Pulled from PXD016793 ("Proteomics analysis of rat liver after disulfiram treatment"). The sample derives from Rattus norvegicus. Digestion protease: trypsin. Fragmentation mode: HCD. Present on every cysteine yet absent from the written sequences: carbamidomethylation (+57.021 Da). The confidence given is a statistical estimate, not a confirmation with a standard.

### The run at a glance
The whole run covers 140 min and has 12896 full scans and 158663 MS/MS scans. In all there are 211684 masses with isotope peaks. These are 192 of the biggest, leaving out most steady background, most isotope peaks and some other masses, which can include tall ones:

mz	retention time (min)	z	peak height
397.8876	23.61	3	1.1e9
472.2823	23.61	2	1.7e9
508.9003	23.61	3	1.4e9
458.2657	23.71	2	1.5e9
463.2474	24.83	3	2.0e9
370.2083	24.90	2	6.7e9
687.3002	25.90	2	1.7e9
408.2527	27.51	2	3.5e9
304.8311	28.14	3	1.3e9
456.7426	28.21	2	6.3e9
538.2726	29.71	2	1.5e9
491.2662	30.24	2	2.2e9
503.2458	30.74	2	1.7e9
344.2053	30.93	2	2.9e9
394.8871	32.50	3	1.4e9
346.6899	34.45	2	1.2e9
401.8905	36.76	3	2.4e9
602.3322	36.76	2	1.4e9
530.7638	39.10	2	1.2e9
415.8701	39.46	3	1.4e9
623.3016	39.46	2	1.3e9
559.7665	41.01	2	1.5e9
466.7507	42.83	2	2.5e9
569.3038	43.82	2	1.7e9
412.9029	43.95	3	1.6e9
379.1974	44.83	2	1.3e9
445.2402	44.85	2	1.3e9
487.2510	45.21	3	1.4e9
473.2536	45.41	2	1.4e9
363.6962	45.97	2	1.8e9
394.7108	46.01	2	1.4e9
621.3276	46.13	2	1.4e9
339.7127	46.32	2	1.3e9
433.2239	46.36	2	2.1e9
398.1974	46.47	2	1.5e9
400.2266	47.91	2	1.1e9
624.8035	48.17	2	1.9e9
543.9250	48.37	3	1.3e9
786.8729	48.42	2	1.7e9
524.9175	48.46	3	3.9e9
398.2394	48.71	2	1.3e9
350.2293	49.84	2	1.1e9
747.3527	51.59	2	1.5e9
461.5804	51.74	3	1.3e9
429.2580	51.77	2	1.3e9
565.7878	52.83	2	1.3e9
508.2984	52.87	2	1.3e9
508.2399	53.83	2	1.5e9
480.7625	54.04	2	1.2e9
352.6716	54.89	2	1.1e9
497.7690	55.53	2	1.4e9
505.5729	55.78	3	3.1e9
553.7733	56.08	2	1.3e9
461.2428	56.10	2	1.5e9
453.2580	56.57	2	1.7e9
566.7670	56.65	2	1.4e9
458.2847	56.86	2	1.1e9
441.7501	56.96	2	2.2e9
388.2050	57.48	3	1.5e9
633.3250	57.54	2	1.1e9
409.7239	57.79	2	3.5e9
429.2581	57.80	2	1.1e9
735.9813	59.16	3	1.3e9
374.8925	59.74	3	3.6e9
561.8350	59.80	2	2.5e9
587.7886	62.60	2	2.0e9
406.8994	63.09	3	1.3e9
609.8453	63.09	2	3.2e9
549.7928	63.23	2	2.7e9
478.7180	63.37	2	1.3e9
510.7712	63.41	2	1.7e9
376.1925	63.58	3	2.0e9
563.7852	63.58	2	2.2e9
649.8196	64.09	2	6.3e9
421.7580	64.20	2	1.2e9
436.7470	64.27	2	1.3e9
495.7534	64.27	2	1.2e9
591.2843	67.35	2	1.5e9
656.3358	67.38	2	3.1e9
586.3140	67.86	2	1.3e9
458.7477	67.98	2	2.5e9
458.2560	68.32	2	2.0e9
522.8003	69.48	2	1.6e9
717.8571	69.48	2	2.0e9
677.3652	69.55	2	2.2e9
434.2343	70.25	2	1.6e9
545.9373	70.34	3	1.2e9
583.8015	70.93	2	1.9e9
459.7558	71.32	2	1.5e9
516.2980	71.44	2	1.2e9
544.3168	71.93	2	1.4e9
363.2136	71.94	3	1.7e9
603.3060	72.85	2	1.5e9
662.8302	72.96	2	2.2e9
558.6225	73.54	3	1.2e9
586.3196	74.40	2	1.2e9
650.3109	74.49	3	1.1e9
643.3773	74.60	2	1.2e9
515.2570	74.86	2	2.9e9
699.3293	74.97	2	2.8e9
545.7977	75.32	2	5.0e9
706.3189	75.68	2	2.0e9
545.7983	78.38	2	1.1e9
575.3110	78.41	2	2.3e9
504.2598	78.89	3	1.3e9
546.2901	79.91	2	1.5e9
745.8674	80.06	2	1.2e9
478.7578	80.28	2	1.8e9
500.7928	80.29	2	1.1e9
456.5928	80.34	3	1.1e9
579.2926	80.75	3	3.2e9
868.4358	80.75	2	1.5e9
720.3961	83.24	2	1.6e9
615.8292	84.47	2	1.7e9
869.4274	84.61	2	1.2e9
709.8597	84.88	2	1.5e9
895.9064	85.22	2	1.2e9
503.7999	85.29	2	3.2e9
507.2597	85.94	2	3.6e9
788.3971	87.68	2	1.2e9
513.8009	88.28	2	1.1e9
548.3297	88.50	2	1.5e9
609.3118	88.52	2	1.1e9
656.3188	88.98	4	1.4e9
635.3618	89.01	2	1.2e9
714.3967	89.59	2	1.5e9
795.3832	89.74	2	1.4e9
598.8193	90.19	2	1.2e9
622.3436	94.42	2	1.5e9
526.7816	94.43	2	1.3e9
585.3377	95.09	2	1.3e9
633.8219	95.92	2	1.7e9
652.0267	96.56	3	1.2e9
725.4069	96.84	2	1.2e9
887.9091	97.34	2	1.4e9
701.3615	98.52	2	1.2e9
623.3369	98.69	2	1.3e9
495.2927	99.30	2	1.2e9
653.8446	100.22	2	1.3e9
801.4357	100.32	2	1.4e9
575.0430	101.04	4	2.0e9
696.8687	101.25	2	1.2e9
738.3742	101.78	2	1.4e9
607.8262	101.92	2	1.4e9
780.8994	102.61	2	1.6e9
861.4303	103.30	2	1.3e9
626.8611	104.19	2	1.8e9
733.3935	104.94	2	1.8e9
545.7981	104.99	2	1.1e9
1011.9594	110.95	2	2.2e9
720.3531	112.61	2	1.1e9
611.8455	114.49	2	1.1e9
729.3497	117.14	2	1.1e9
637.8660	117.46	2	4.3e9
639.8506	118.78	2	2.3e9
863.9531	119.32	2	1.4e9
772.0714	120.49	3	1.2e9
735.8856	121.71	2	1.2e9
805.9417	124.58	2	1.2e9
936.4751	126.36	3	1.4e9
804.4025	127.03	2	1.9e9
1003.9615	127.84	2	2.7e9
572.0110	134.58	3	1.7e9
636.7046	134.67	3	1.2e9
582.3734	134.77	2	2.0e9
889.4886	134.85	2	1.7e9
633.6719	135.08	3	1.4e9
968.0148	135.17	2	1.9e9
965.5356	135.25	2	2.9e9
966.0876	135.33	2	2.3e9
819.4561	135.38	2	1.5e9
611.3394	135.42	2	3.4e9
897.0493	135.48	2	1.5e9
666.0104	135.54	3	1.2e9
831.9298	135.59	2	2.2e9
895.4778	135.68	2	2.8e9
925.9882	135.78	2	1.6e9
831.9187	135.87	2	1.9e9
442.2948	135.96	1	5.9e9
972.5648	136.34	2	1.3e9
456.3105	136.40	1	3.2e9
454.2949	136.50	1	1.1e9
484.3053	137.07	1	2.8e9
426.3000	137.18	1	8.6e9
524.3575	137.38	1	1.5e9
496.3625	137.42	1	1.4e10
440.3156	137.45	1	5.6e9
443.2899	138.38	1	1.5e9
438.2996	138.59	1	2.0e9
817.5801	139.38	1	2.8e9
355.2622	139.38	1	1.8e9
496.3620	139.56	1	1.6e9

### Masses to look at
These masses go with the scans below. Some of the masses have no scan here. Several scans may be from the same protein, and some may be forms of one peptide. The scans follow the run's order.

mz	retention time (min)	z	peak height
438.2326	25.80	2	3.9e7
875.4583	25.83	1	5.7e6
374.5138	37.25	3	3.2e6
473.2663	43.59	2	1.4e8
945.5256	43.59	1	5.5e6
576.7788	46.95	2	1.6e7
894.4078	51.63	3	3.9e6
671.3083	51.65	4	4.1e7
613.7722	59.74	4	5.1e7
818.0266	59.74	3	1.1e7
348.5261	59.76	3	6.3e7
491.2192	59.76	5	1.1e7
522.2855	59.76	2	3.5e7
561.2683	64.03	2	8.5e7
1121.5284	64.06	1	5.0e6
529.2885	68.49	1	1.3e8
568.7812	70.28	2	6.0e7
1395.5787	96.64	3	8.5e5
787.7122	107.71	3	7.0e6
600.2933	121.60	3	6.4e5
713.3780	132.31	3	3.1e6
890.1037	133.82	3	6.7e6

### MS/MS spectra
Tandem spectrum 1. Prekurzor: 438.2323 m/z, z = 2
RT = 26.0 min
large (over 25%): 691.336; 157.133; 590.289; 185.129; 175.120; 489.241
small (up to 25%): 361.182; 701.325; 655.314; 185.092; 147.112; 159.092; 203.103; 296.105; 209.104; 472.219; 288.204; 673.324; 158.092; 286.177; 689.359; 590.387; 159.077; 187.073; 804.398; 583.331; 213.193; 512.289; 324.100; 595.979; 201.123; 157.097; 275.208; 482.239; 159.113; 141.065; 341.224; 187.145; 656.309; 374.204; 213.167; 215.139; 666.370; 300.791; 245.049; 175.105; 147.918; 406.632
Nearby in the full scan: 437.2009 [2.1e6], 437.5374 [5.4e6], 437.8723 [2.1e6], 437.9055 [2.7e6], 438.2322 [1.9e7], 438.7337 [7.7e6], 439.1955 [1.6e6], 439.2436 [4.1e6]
Peak annotations:
175.120,y1 +R
361.182,y3 +GE
489.241,y4 +Q
590.289,y5 +T
691.336,y6 +T
185.129,b2 +AL
286.177,b3 +T
158.092,y1-NH3
472.219,y4-NH3
673.324,y6-H2O
157.133,a2
159.077,int(GE-CO)
185.092,int(TT-H2O)
187.073,int(GE)
187.145,int(LT-CO)
203.103,int(TT)
215.139,int(LT)
Likeliest peptide: ALTTQGER
Estimated probability: 0.99
Alternative assignments: none in contention
Source protein: Asialoglycoprotein receptor 1 (Asgr1, P02706)

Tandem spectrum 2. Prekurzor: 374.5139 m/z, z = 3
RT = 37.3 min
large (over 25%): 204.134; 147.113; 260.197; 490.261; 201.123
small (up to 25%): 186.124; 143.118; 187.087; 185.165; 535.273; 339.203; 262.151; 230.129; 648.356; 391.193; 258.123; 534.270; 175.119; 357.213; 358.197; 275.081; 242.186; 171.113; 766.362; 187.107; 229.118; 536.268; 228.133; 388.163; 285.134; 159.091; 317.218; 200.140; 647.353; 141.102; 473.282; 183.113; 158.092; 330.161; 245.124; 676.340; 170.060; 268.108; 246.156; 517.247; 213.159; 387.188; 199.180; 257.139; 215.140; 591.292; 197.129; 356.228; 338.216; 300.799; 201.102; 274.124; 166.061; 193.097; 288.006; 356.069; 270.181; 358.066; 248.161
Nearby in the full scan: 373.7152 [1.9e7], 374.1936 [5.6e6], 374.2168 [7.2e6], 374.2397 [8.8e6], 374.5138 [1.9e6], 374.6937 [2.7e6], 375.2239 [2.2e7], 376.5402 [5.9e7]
Peak annotations:
147.113,y1 +K
204.134,y2 +G
317.218,y3 +L
676.340,y6 +ETE
186.124,y2-H2O
187.107,y2-NH3
330.161,y6-NH3²⁺
159.091,W immonium
Likeliest peptide: WVCETELGK
Estimated probability: 0.85
Alternative assignments: another sequence or form (0.15)
Source protein: Asialoglycoprotein receptor 1 (Asgr1, P02706)

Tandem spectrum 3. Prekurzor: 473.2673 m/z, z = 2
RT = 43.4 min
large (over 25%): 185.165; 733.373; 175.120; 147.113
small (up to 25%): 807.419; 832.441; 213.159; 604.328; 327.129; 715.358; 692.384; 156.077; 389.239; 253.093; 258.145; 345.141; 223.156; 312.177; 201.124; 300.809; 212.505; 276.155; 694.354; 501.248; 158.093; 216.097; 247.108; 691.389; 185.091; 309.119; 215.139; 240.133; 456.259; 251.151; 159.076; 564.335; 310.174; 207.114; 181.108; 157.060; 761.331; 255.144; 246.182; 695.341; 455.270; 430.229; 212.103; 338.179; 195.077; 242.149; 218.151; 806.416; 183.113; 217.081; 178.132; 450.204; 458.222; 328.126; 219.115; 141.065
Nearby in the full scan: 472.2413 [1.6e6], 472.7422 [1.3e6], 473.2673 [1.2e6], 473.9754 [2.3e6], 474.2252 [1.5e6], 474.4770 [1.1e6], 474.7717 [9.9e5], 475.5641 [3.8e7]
Peak annotations:
147.113,y1 +K
276.155,y2 +E
389.239,y3 +L
604.328,y5 +SQ
733.373,y6 +E
832.441,y7 +V
213.159,b2 +LV
258.145,y2-H2O
715.358,y6-H2O
185.165,a2
216.097,int(SQ)
217.081,int(ES)
242.149,int(QL)
327.129,int(ESQ-H2O)
345.141,int(ESQ)
458.222,int(ESQL)
Likeliest peptide: LVESQLEK
Estimated probability: 0.99
Alternative assignments: none in contention
Source protein: Asialoglycoprotein receptor 1 (Asgr1, P02706)

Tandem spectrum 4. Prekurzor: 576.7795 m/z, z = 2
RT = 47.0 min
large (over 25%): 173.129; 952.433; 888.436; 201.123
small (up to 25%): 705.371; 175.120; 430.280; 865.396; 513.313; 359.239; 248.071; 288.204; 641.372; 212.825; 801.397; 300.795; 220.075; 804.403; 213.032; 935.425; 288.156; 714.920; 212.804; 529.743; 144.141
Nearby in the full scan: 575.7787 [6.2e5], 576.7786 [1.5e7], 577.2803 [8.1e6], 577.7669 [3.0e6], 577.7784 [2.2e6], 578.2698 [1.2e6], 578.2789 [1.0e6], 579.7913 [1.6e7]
Peak annotations:
175.120,y1 +R
288.204,y2 +L
359.239,y3 +A
430.280,y4 +A
705.371,y6 +QM[Oxidation]
865.396,y7 +C
952.433,y8 +S
201.123,b2 +SL
288.156,b3 +S
513.313,y5-CH4SO
641.372,y6-CH4SO
888.436,y8-CH4SO
935.425,y8-NH3
173.129,a2
220.075,int(SC-CO)
248.071,int(SC)
Likeliest peptide: SLSCQM[Oxidation]AALR
Estimated probability: 0.99
Alternative assignments: none in contention
Source protein: Asialoglycoprotein receptor 1 (Asgr1, P02706)

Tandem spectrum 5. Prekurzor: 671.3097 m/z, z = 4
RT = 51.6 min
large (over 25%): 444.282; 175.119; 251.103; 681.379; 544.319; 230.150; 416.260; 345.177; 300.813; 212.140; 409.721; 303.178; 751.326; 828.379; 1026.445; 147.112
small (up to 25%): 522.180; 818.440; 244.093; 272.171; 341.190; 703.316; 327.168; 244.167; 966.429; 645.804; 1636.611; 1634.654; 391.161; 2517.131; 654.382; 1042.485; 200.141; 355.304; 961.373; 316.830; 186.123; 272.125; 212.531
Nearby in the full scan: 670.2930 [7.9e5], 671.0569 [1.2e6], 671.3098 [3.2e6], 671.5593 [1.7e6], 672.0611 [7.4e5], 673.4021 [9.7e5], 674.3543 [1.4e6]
Peak annotations:
175.119,y1 +R
303.178,y2 +Q
416.260,y3 +L
544.319,y4 +Q
681.379,y5 +H
341.190,y5²⁺
818.440,y6 +H
409.721,y6²⁺
645.804,y10²⁺
703.316,y11²⁺ +D
828.379,y13²⁺ +HL
230.150,b2 +TK
345.177,b3 +D
751.326,b6 +YQD
1026.445,b8 +FQ
212.140,b2-H2O
327.168,b3-H2O
244.093,int(QD)
391.161,int(QDF)
522.180,int(DYQD)
Likeliest peptide: TKDYQDFQHLDNENDHHQLQR with an M+1 precursor
Estimated probability: 0.99
Alternative assignments: none in contention
Source protein: Asialoglycoprotein receptor 1 (Asgr1, P02706)

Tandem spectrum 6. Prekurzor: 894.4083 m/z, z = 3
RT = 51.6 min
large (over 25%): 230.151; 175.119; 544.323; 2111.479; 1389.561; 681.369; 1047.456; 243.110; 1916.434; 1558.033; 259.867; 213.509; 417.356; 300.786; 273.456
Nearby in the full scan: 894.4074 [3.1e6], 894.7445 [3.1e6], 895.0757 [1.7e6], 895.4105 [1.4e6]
Peak annotations:
175.119,y1 +R
544.323,y4 +QLQ
681.369,y5 +H
230.151,b2 +TK
Likeliest peptide: TKDYQDFQHLDNENDHHQLQR
Estimated probability: 0.60
Alternative assignments: another sequence or form (0.40)
Source protein: Asialoglycoprotein receptor 1 (Asgr1, P02706), if the peptide is right

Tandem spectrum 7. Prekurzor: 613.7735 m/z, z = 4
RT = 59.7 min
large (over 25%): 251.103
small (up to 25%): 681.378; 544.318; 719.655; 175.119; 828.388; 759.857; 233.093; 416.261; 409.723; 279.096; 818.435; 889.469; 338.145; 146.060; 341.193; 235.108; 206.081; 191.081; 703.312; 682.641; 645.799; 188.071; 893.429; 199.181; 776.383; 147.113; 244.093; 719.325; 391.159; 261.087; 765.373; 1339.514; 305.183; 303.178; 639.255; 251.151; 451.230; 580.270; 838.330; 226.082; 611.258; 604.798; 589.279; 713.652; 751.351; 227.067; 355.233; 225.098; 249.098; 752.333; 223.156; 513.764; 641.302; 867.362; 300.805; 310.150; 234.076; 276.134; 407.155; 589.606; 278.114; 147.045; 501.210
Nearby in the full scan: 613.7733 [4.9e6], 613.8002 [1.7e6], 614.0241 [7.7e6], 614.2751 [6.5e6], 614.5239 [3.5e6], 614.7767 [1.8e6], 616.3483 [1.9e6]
Peak annotations:
175.119,y1 +R
303.178,y2 +Q
416.261,y3 +L
544.318,y4 +Q
681.378,y5 +H
341.193,y5²⁺
818.435,y6 +H
409.723,y6²⁺
645.799,y10²⁺
703.312,y11²⁺ +D
759.857,y12²⁺ +L
828.388,y13²⁺ +H
682.641,y16³⁺ +DFQ
279.096,b2 +DY
407.155,b3 +Q
580.270,y9-NH3²⁺
261.087,b2-H2O
251.103,a2
223.156,int(HL-CO)
244.093,int(QD)
251.151,int(HL)
276.134,int(FQ)
391.159,int(QDF)
Likeliest peptide: DYQDFQHLDNENDHHQLQR
Estimated probability: 0.99
Alternative assignments: none in contention
Source protein: Asialoglycoprotein receptor 1 (Asgr1, P02706)

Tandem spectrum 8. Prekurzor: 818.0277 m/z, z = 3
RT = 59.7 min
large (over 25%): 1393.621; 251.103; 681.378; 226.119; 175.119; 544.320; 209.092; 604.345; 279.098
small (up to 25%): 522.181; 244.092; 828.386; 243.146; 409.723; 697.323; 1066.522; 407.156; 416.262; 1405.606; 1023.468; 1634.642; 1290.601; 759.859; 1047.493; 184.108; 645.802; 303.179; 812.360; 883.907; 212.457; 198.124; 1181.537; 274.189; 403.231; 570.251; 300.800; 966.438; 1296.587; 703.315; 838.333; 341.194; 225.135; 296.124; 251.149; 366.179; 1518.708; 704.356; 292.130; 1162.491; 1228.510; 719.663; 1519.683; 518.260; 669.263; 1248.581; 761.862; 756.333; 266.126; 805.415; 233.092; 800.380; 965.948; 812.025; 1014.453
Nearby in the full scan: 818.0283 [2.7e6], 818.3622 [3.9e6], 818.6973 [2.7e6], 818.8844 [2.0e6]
The same neutral mass as scan 7, at another charge and at about the same time. Recurring here: scan 7's y4, y5, y5²⁺, y6²⁺, y10²⁺, y11²⁺, y12²⁺ and y13²⁺.
Peak annotations:
175.119,y1 +R
303.179,y2 +Q
416.262,y3 +L
544.320,y4 +Q
681.378,y5 +H
341.194,y5²⁺
409.723,y6²⁺ +H
1047.493,y8 +ND
1290.601,y10 +NE
645.802,y10²⁺
1405.606,y11 +D
703.315,y11²⁺
1518.708,y12 +L
759.859,y12²⁺
828.386,y13²⁺ +H
965.948,y15²⁺ +FQ
1023.468,y16²⁺ +D
279.098,b2 +DY
407.156,b3 +Q
522.181,b4 +D
669.263,b5 +F
1162.491,b9
1634.642,b13
883.907,y14-NH3²⁺
1014.453,y16-H2O²⁺
251.103,a2
812.025,precursor-H2O³⁺
812.360,precursor-NH3³⁺
244.092,int(QD)
251.149,int(HL)
266.126,int(QH)
292.130,int(YQ)
366.179,int(HLD)
Likeliest peptide: DYQDFQHLDNENDHHQLQR
Estimated probability: 0.99
Alternative assignments: none in contention
Source protein: Asialoglycoprotein receptor 1 (Asgr1, P02706)

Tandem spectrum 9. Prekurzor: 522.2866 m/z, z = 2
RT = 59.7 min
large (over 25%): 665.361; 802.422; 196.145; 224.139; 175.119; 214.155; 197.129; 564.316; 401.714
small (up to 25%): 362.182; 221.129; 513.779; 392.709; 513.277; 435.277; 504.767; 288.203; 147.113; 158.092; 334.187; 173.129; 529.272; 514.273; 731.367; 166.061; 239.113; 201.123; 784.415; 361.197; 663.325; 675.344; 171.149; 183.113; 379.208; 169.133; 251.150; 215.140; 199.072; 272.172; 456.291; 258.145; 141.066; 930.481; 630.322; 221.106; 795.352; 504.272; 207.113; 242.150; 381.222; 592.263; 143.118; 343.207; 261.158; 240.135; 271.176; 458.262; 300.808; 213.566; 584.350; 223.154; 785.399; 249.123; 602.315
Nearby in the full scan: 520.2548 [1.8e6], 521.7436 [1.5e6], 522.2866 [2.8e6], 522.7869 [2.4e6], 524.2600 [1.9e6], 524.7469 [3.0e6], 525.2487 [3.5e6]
Peak annotations:
175.119,y1 +R
288.203,y2 +L
564.316,y4 +EF
665.361,y5 +T
802.422,y6 +H
401.714,y6²⁺
458.262,y7²⁺ +L
242.150,b2 +QL
379.208,b3 +H
158.092,y1-NH3
271.176,y2-NH3
784.415,y6-H2O
785.399,y6-NH3
392.709,y6-H2O²⁺
224.139,b2-H2O
361.197,b3-H2O
362.182,b3-NH3
214.155,a2
513.277,precursor-H2O²⁺
223.154,int(LH-CO)
239.113,int(HT)
251.150,int(LH)
261.158,int(FL)
513.779,precursor-H2O²⁺ 13C
Likeliest peptide: QLHTEFLR
Estimated probability: 0.99
Alternative assignments: none in contention
Source protein: S-methylmethionine--homocysteine S-methyltransferase BHMT2 (Bhmt2, Q68FT5)

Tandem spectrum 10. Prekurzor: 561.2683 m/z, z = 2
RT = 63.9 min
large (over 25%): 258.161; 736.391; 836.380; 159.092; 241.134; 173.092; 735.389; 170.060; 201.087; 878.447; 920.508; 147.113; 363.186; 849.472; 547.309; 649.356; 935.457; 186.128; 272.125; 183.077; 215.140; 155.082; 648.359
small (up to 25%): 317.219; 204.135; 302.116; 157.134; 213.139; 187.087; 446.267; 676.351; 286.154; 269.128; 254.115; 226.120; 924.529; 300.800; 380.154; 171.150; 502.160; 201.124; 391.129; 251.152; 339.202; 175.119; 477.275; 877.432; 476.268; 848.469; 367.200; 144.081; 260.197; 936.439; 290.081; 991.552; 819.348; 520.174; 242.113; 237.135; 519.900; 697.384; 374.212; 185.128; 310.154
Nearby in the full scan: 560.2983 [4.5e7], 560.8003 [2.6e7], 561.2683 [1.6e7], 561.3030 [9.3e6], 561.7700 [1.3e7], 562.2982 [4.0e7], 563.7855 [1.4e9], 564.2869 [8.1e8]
Same neutral mass as scan 2, in a different charge state, but 27 min later. Shared peaks include that scan's y1, y2, y3 and y6.
Peak annotations:
147.113,y1 +K
204.135,y2 +G
317.219,y3 +L
446.267,y4 +E
547.309,y5 +T
676.351,y6 +E
836.380,y7 +C
935.457,y8 +V
286.154,b2 +WV
819.348,y7-NH3
258.161,a2
391.129,int(CET)
520.174,int(CETE)
159.092,W immonium
Likeliest peptide: WVCETELGK
Estimated probability: 0.99
Alternative assignments: none in contention
Source protein: Asialoglycoprotein receptor 1 (Asgr1, P02706)
Further peaks fit a co-eluting peptide: EAALSTALSEK [z=2] - b2 201.087, b3 272.125, y3 363.186, y4 476.268, y6 648.359, y7 735.389, y8 848.469

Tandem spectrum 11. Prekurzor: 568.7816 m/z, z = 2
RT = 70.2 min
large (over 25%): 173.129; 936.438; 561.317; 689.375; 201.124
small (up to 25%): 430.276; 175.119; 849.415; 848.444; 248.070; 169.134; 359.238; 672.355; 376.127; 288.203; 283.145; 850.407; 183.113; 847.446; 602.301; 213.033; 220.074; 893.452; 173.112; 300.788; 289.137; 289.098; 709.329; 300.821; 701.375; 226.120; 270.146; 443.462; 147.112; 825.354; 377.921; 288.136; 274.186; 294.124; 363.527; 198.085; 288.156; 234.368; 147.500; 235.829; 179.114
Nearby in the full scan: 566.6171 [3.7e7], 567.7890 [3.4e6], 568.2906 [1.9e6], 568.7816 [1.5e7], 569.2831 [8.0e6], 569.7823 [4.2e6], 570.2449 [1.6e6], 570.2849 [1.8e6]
Relative to scan 4, the neutral mass is about 16.00 Da lighter. Shared peaks include scan 4's b2, b3, y1, y2, y3 and y4. Shifted by that mass: that scan's y6 to 689.375, y8 to 936.438.
Peak annotations:
175.119,y1 +R
288.203,y2 +L
359.238,y3 +A
430.276,y4 +A
561.317,y5 +M
689.375,y6 +Q
936.438,y8 +SC
201.124,b2 +SL
288.156,b3 +S
672.355,y6-NH3
183.113,b2-H2O
270.146,b3-H2O
173.129,a2
220.074,int(SC-CO)
248.070,int(SC)
289.098,int(CQ)
376.127,int(SCQ)
Likeliest peptide: SLSCQMAALR
Estimated probability: 0.99
Alternative assignments: none in contention
Source protein: Asialoglycoprotein receptor 1 (Asgr1, P02706)

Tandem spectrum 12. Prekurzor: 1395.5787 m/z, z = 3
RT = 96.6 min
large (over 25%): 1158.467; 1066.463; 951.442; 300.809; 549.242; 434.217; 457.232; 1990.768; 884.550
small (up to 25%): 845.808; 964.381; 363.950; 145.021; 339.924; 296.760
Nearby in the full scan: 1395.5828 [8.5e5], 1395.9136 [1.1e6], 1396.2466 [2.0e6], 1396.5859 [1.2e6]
Peak annotations:
434.217,y3 +VCR
549.242,y4 +D
964.381,y7 +WND
1158.467,y9 +GH
1990.768,y16
457.232,b3 +NWR
951.442,b8
1066.463,b9 +D
Likeliest peptide: NWRPGQPDDWYGHGLGGGEDCAHFTTDGHWNDDVCR
Estimated probability: 0.60
Alternative assignments: another sequence or form (0.40)
Source protein: Asialoglycoprotein receptor 1 (Asgr1, P02706), if the peptide is right

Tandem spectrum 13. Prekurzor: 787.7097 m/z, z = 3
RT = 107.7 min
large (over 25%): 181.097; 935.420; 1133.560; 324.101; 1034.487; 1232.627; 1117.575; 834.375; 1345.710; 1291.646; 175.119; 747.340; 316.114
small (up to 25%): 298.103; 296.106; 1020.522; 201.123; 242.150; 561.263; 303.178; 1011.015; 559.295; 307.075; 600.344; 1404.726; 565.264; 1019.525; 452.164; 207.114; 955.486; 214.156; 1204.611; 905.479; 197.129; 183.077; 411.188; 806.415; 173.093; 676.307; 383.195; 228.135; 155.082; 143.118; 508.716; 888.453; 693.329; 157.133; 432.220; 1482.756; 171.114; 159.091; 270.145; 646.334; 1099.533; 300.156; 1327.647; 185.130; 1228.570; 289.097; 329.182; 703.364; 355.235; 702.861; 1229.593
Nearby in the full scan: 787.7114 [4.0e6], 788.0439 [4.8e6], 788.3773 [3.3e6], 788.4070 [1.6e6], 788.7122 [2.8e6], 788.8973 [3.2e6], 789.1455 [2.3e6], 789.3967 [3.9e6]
Peak annotations:
175.119,y1 +R
303.178,y2 +Q
432.220,y3 +E
561.263,y4 +E
747.340,y5 +W
834.375,y6 +S
935.420,y7 +T
1034.487,y8 +V
1133.560,y9 +V
1232.627,y10 +V
1345.710,y11 +L
955.486,y16²⁺
1019.525,y17²⁺ +Q
1099.533,y18²⁺ +C
324.101,b2 +YC
452.164,b3 +Q
508.716,b8²⁺
565.264,b9²⁺ +L
1228.570,b10 +V
1327.647,b11 +V
1011.015,y17-NH3²⁺
296.106,a2
201.123,int(VT)
214.156,int(QL-CO)
242.150,int(QL)
289.097,int(CQ)
159.091,W immonium
Likeliest peptide: YCQLENAHLVVVTSWEEQR
Estimated probability: 0.90
Alternative assignments: none in contention
Source protein: Asialoglycoprotein receptor 1 (Asgr1, P02706)

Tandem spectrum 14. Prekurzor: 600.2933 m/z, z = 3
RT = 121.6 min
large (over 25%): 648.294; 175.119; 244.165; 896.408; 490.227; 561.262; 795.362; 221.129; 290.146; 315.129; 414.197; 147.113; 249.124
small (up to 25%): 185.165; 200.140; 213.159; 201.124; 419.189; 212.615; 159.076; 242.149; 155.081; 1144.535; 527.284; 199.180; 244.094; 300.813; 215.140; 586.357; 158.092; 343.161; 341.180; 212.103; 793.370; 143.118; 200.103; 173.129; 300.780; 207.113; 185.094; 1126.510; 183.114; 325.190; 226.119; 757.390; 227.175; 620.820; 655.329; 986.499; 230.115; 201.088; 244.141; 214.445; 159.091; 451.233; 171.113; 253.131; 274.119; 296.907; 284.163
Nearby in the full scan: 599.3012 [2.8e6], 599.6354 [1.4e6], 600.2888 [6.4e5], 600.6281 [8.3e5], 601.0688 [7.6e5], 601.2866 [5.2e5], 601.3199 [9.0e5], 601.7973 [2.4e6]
Peak annotations:
175.119,y1 +R
290.146,y2 +D
419.189,y3 +E
490.227,y4 +A
561.262,y5 +A
648.294,y6 +S
795.362,y7 +F
896.408,y8 +T
1144.535,y10 +TF
200.103,b3 +AGA
315.129,b4 +D
414.197,b5 +V
527.284,b6 +L
158.092,y1-NH3
1126.510,y10-H2O
986.499,b10-H2O
159.076,int(SA)
185.165,int(VL-CO)
201.088,int(AE)
212.103,int(QT-H2O)
213.159,int(VL)
221.129,int(TF-CO)
230.115,int(QT)
242.149,int(LQ)
244.094,int(GAD)
249.124,int(TF)
343.161,int(GADV)
Likeliest peptide: AGADVLQTFTFSAAEDR
Estimated probability: 0.99
Alternative assignments: none in contention
Source protein: S-methylmethionine--homocysteine S-methyltransferase BHMT2 (Bhmt2, Q68FT5)

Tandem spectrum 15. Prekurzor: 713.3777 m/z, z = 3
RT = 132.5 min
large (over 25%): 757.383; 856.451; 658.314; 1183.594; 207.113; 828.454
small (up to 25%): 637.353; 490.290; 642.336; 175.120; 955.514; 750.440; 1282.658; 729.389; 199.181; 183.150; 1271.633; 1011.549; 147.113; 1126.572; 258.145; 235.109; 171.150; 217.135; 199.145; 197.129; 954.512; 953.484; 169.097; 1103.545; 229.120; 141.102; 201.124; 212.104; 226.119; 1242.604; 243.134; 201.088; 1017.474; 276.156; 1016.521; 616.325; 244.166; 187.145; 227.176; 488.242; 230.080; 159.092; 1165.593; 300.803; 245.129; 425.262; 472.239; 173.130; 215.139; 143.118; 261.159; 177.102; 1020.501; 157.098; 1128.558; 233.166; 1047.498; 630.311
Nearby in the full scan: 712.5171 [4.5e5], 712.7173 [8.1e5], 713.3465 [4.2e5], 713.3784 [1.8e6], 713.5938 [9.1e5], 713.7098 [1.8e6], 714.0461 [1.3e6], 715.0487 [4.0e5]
Peak annotations:
147.113,y1 +K
276.156,y2 +E
490.290,y4 +TL
637.353,y5 +F
750.440,y6 +L
1011.549,y9 +GGF
1126.572,y10 +D
1183.594,y11 +G
1282.658,y12 +V
658.314,b6
757.383,b7 +V
856.451,b8 +V
955.514,b9 +V
258.145,y2-H2O
1165.593,y11-H2O
729.389,a7
828.454,a8
157.098,int(VG)
171.150,int(VV-CO)
187.145,int(TL-CO)
197.129,int(TL-H2O)
199.145,int(VV)
201.124,int(LD-CO)
215.139,int(TL)
229.120,int(LD)
233.166,int(FL-CO)
243.134,int(LE)
261.159,int(FL)
Likeliest peptide: RLDSGEVVVGDGGFLFTLEK
Estimated probability: 0.99
Alternative assignments: none in contention
Source protein: S-methylmethionine--homocysteine S-methyltransferase BHMT2 (Bhmt2, Q68FT5)

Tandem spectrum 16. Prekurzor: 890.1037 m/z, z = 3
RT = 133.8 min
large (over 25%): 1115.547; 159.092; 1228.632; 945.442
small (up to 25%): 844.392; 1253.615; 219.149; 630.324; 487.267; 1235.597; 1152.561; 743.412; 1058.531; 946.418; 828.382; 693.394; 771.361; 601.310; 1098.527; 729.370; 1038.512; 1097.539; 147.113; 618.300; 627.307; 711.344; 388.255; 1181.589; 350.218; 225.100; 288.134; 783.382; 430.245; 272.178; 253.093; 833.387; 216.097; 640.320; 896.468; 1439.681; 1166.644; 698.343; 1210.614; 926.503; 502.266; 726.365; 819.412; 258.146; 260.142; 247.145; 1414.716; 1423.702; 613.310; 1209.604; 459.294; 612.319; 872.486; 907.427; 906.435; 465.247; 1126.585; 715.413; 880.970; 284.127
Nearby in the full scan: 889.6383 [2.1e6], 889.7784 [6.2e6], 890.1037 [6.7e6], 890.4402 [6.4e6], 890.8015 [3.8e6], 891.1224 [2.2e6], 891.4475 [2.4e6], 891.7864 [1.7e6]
Peak annotations:
147.113,y1 +K
430.245,y3 +PW
487.267,y4 +G
601.310,y5 +N
729.370,y6 +Q
844.392,y7 +D
945.442,y8 +T
1058.531,y9 +L
1115.547,y10 +G
1228.632,y11 +I
1414.716,y12 +W
247.145,b2 +FV
640.320,b5 +QQH
771.361,b6 +M
828.382,b7 +G
1038.512,b9 +PL
1152.561,b10 +N
1253.615,b11 +T
627.307,b11²⁺
1439.681,b12 +W
1097.539,y10-H2O
1098.527,y10-NH3
1210.614,y11-H2O
907.427,b8-H2O
1235.597,b11-H2O
618.300,b11-H2O²⁺
711.344,b12-H2O²⁺
219.149,a2
216.097,int(NT)
260.142,int(TW-CO)
288.134,int(TW)
159.092,W immonium
Likeliest peptide: FVQQHMGPLNTWIGLTDQNGPWK with an M+1 precursor
Estimated probability: 0.90
Alternative assignments: none in contention
Source protein: Asialoglycoprotein receptor 1 (Asgr1, P02706)

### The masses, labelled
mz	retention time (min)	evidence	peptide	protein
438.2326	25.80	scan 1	ALTTQGER	Asgr1
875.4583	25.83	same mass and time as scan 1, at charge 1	ALTTQGER	Asgr1
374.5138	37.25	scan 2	WVCETELGK	Asgr1
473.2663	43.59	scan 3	LVESQLEK	Asgr1
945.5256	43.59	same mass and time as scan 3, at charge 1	LVESQLEK	Asgr1
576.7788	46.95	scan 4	SLSCQM[Oxidation]AALR	Asgr1
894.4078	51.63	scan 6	TKDYQDFQHLDNENDHHQLQR (uncertain)	Asgr1, if the peptide is right
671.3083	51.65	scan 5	TKDYQDFQHLDNENDHHQLQR with an M+1 precursor	Asgr1
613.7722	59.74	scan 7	DYQDFQHLDNENDHHQLQR	Asgr1
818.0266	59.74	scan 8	DYQDFQHLDNENDHHQLQR	Asgr1
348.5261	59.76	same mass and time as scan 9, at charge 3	QLHTEFLR	Bhmt2
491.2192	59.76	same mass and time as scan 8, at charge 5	DYQDFQHLDNENDHHQLQR	Asgr1
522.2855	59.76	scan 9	QLHTEFLR	Bhmt2
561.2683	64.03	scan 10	WVCETELGK	Asgr1
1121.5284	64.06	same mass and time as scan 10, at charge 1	WVCETELGK	Asgr1
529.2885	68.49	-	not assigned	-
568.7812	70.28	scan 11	SLSCQMAALR	Asgr1
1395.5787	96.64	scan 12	NWRPGQPDDWYGHGLGGGEDCAHFTTDGHWNDDVCR (uncertain)	Asgr1, if the peptide is right
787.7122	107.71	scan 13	YCQLENAHLVVVTSWEEQR	Asgr1
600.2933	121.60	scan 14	AGADVLQTFTFSAAEDR	Bhmt2
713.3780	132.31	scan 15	RLDSGEVVVGDGGFLFTLEK	Bhmt2
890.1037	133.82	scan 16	FVQQHMGPLNTWIGLTDQNGPWK with an M+1 precursor	Asgr1

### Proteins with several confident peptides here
- Scans 1, 2, 3, 4, 5, 7, 8, 10, 11, 13 and 16: 8 peptides of Asialoglycoprotein receptor 1 (Asgr1, P02706). These scans cover residues 2-22, 89-96, 103-110, 135-144, 180-221 and 274-282 of its 284 residues. Scans 6 and 12 may belong here too.
- Scans 9, 14 and 15: 3 peptides of S-methylmethionine--homocysteine S-methyltransferase BHMT2 (Bhmt2, Q68FT5). These scans cover residues 16-35 and 58-82 of its 363 residues.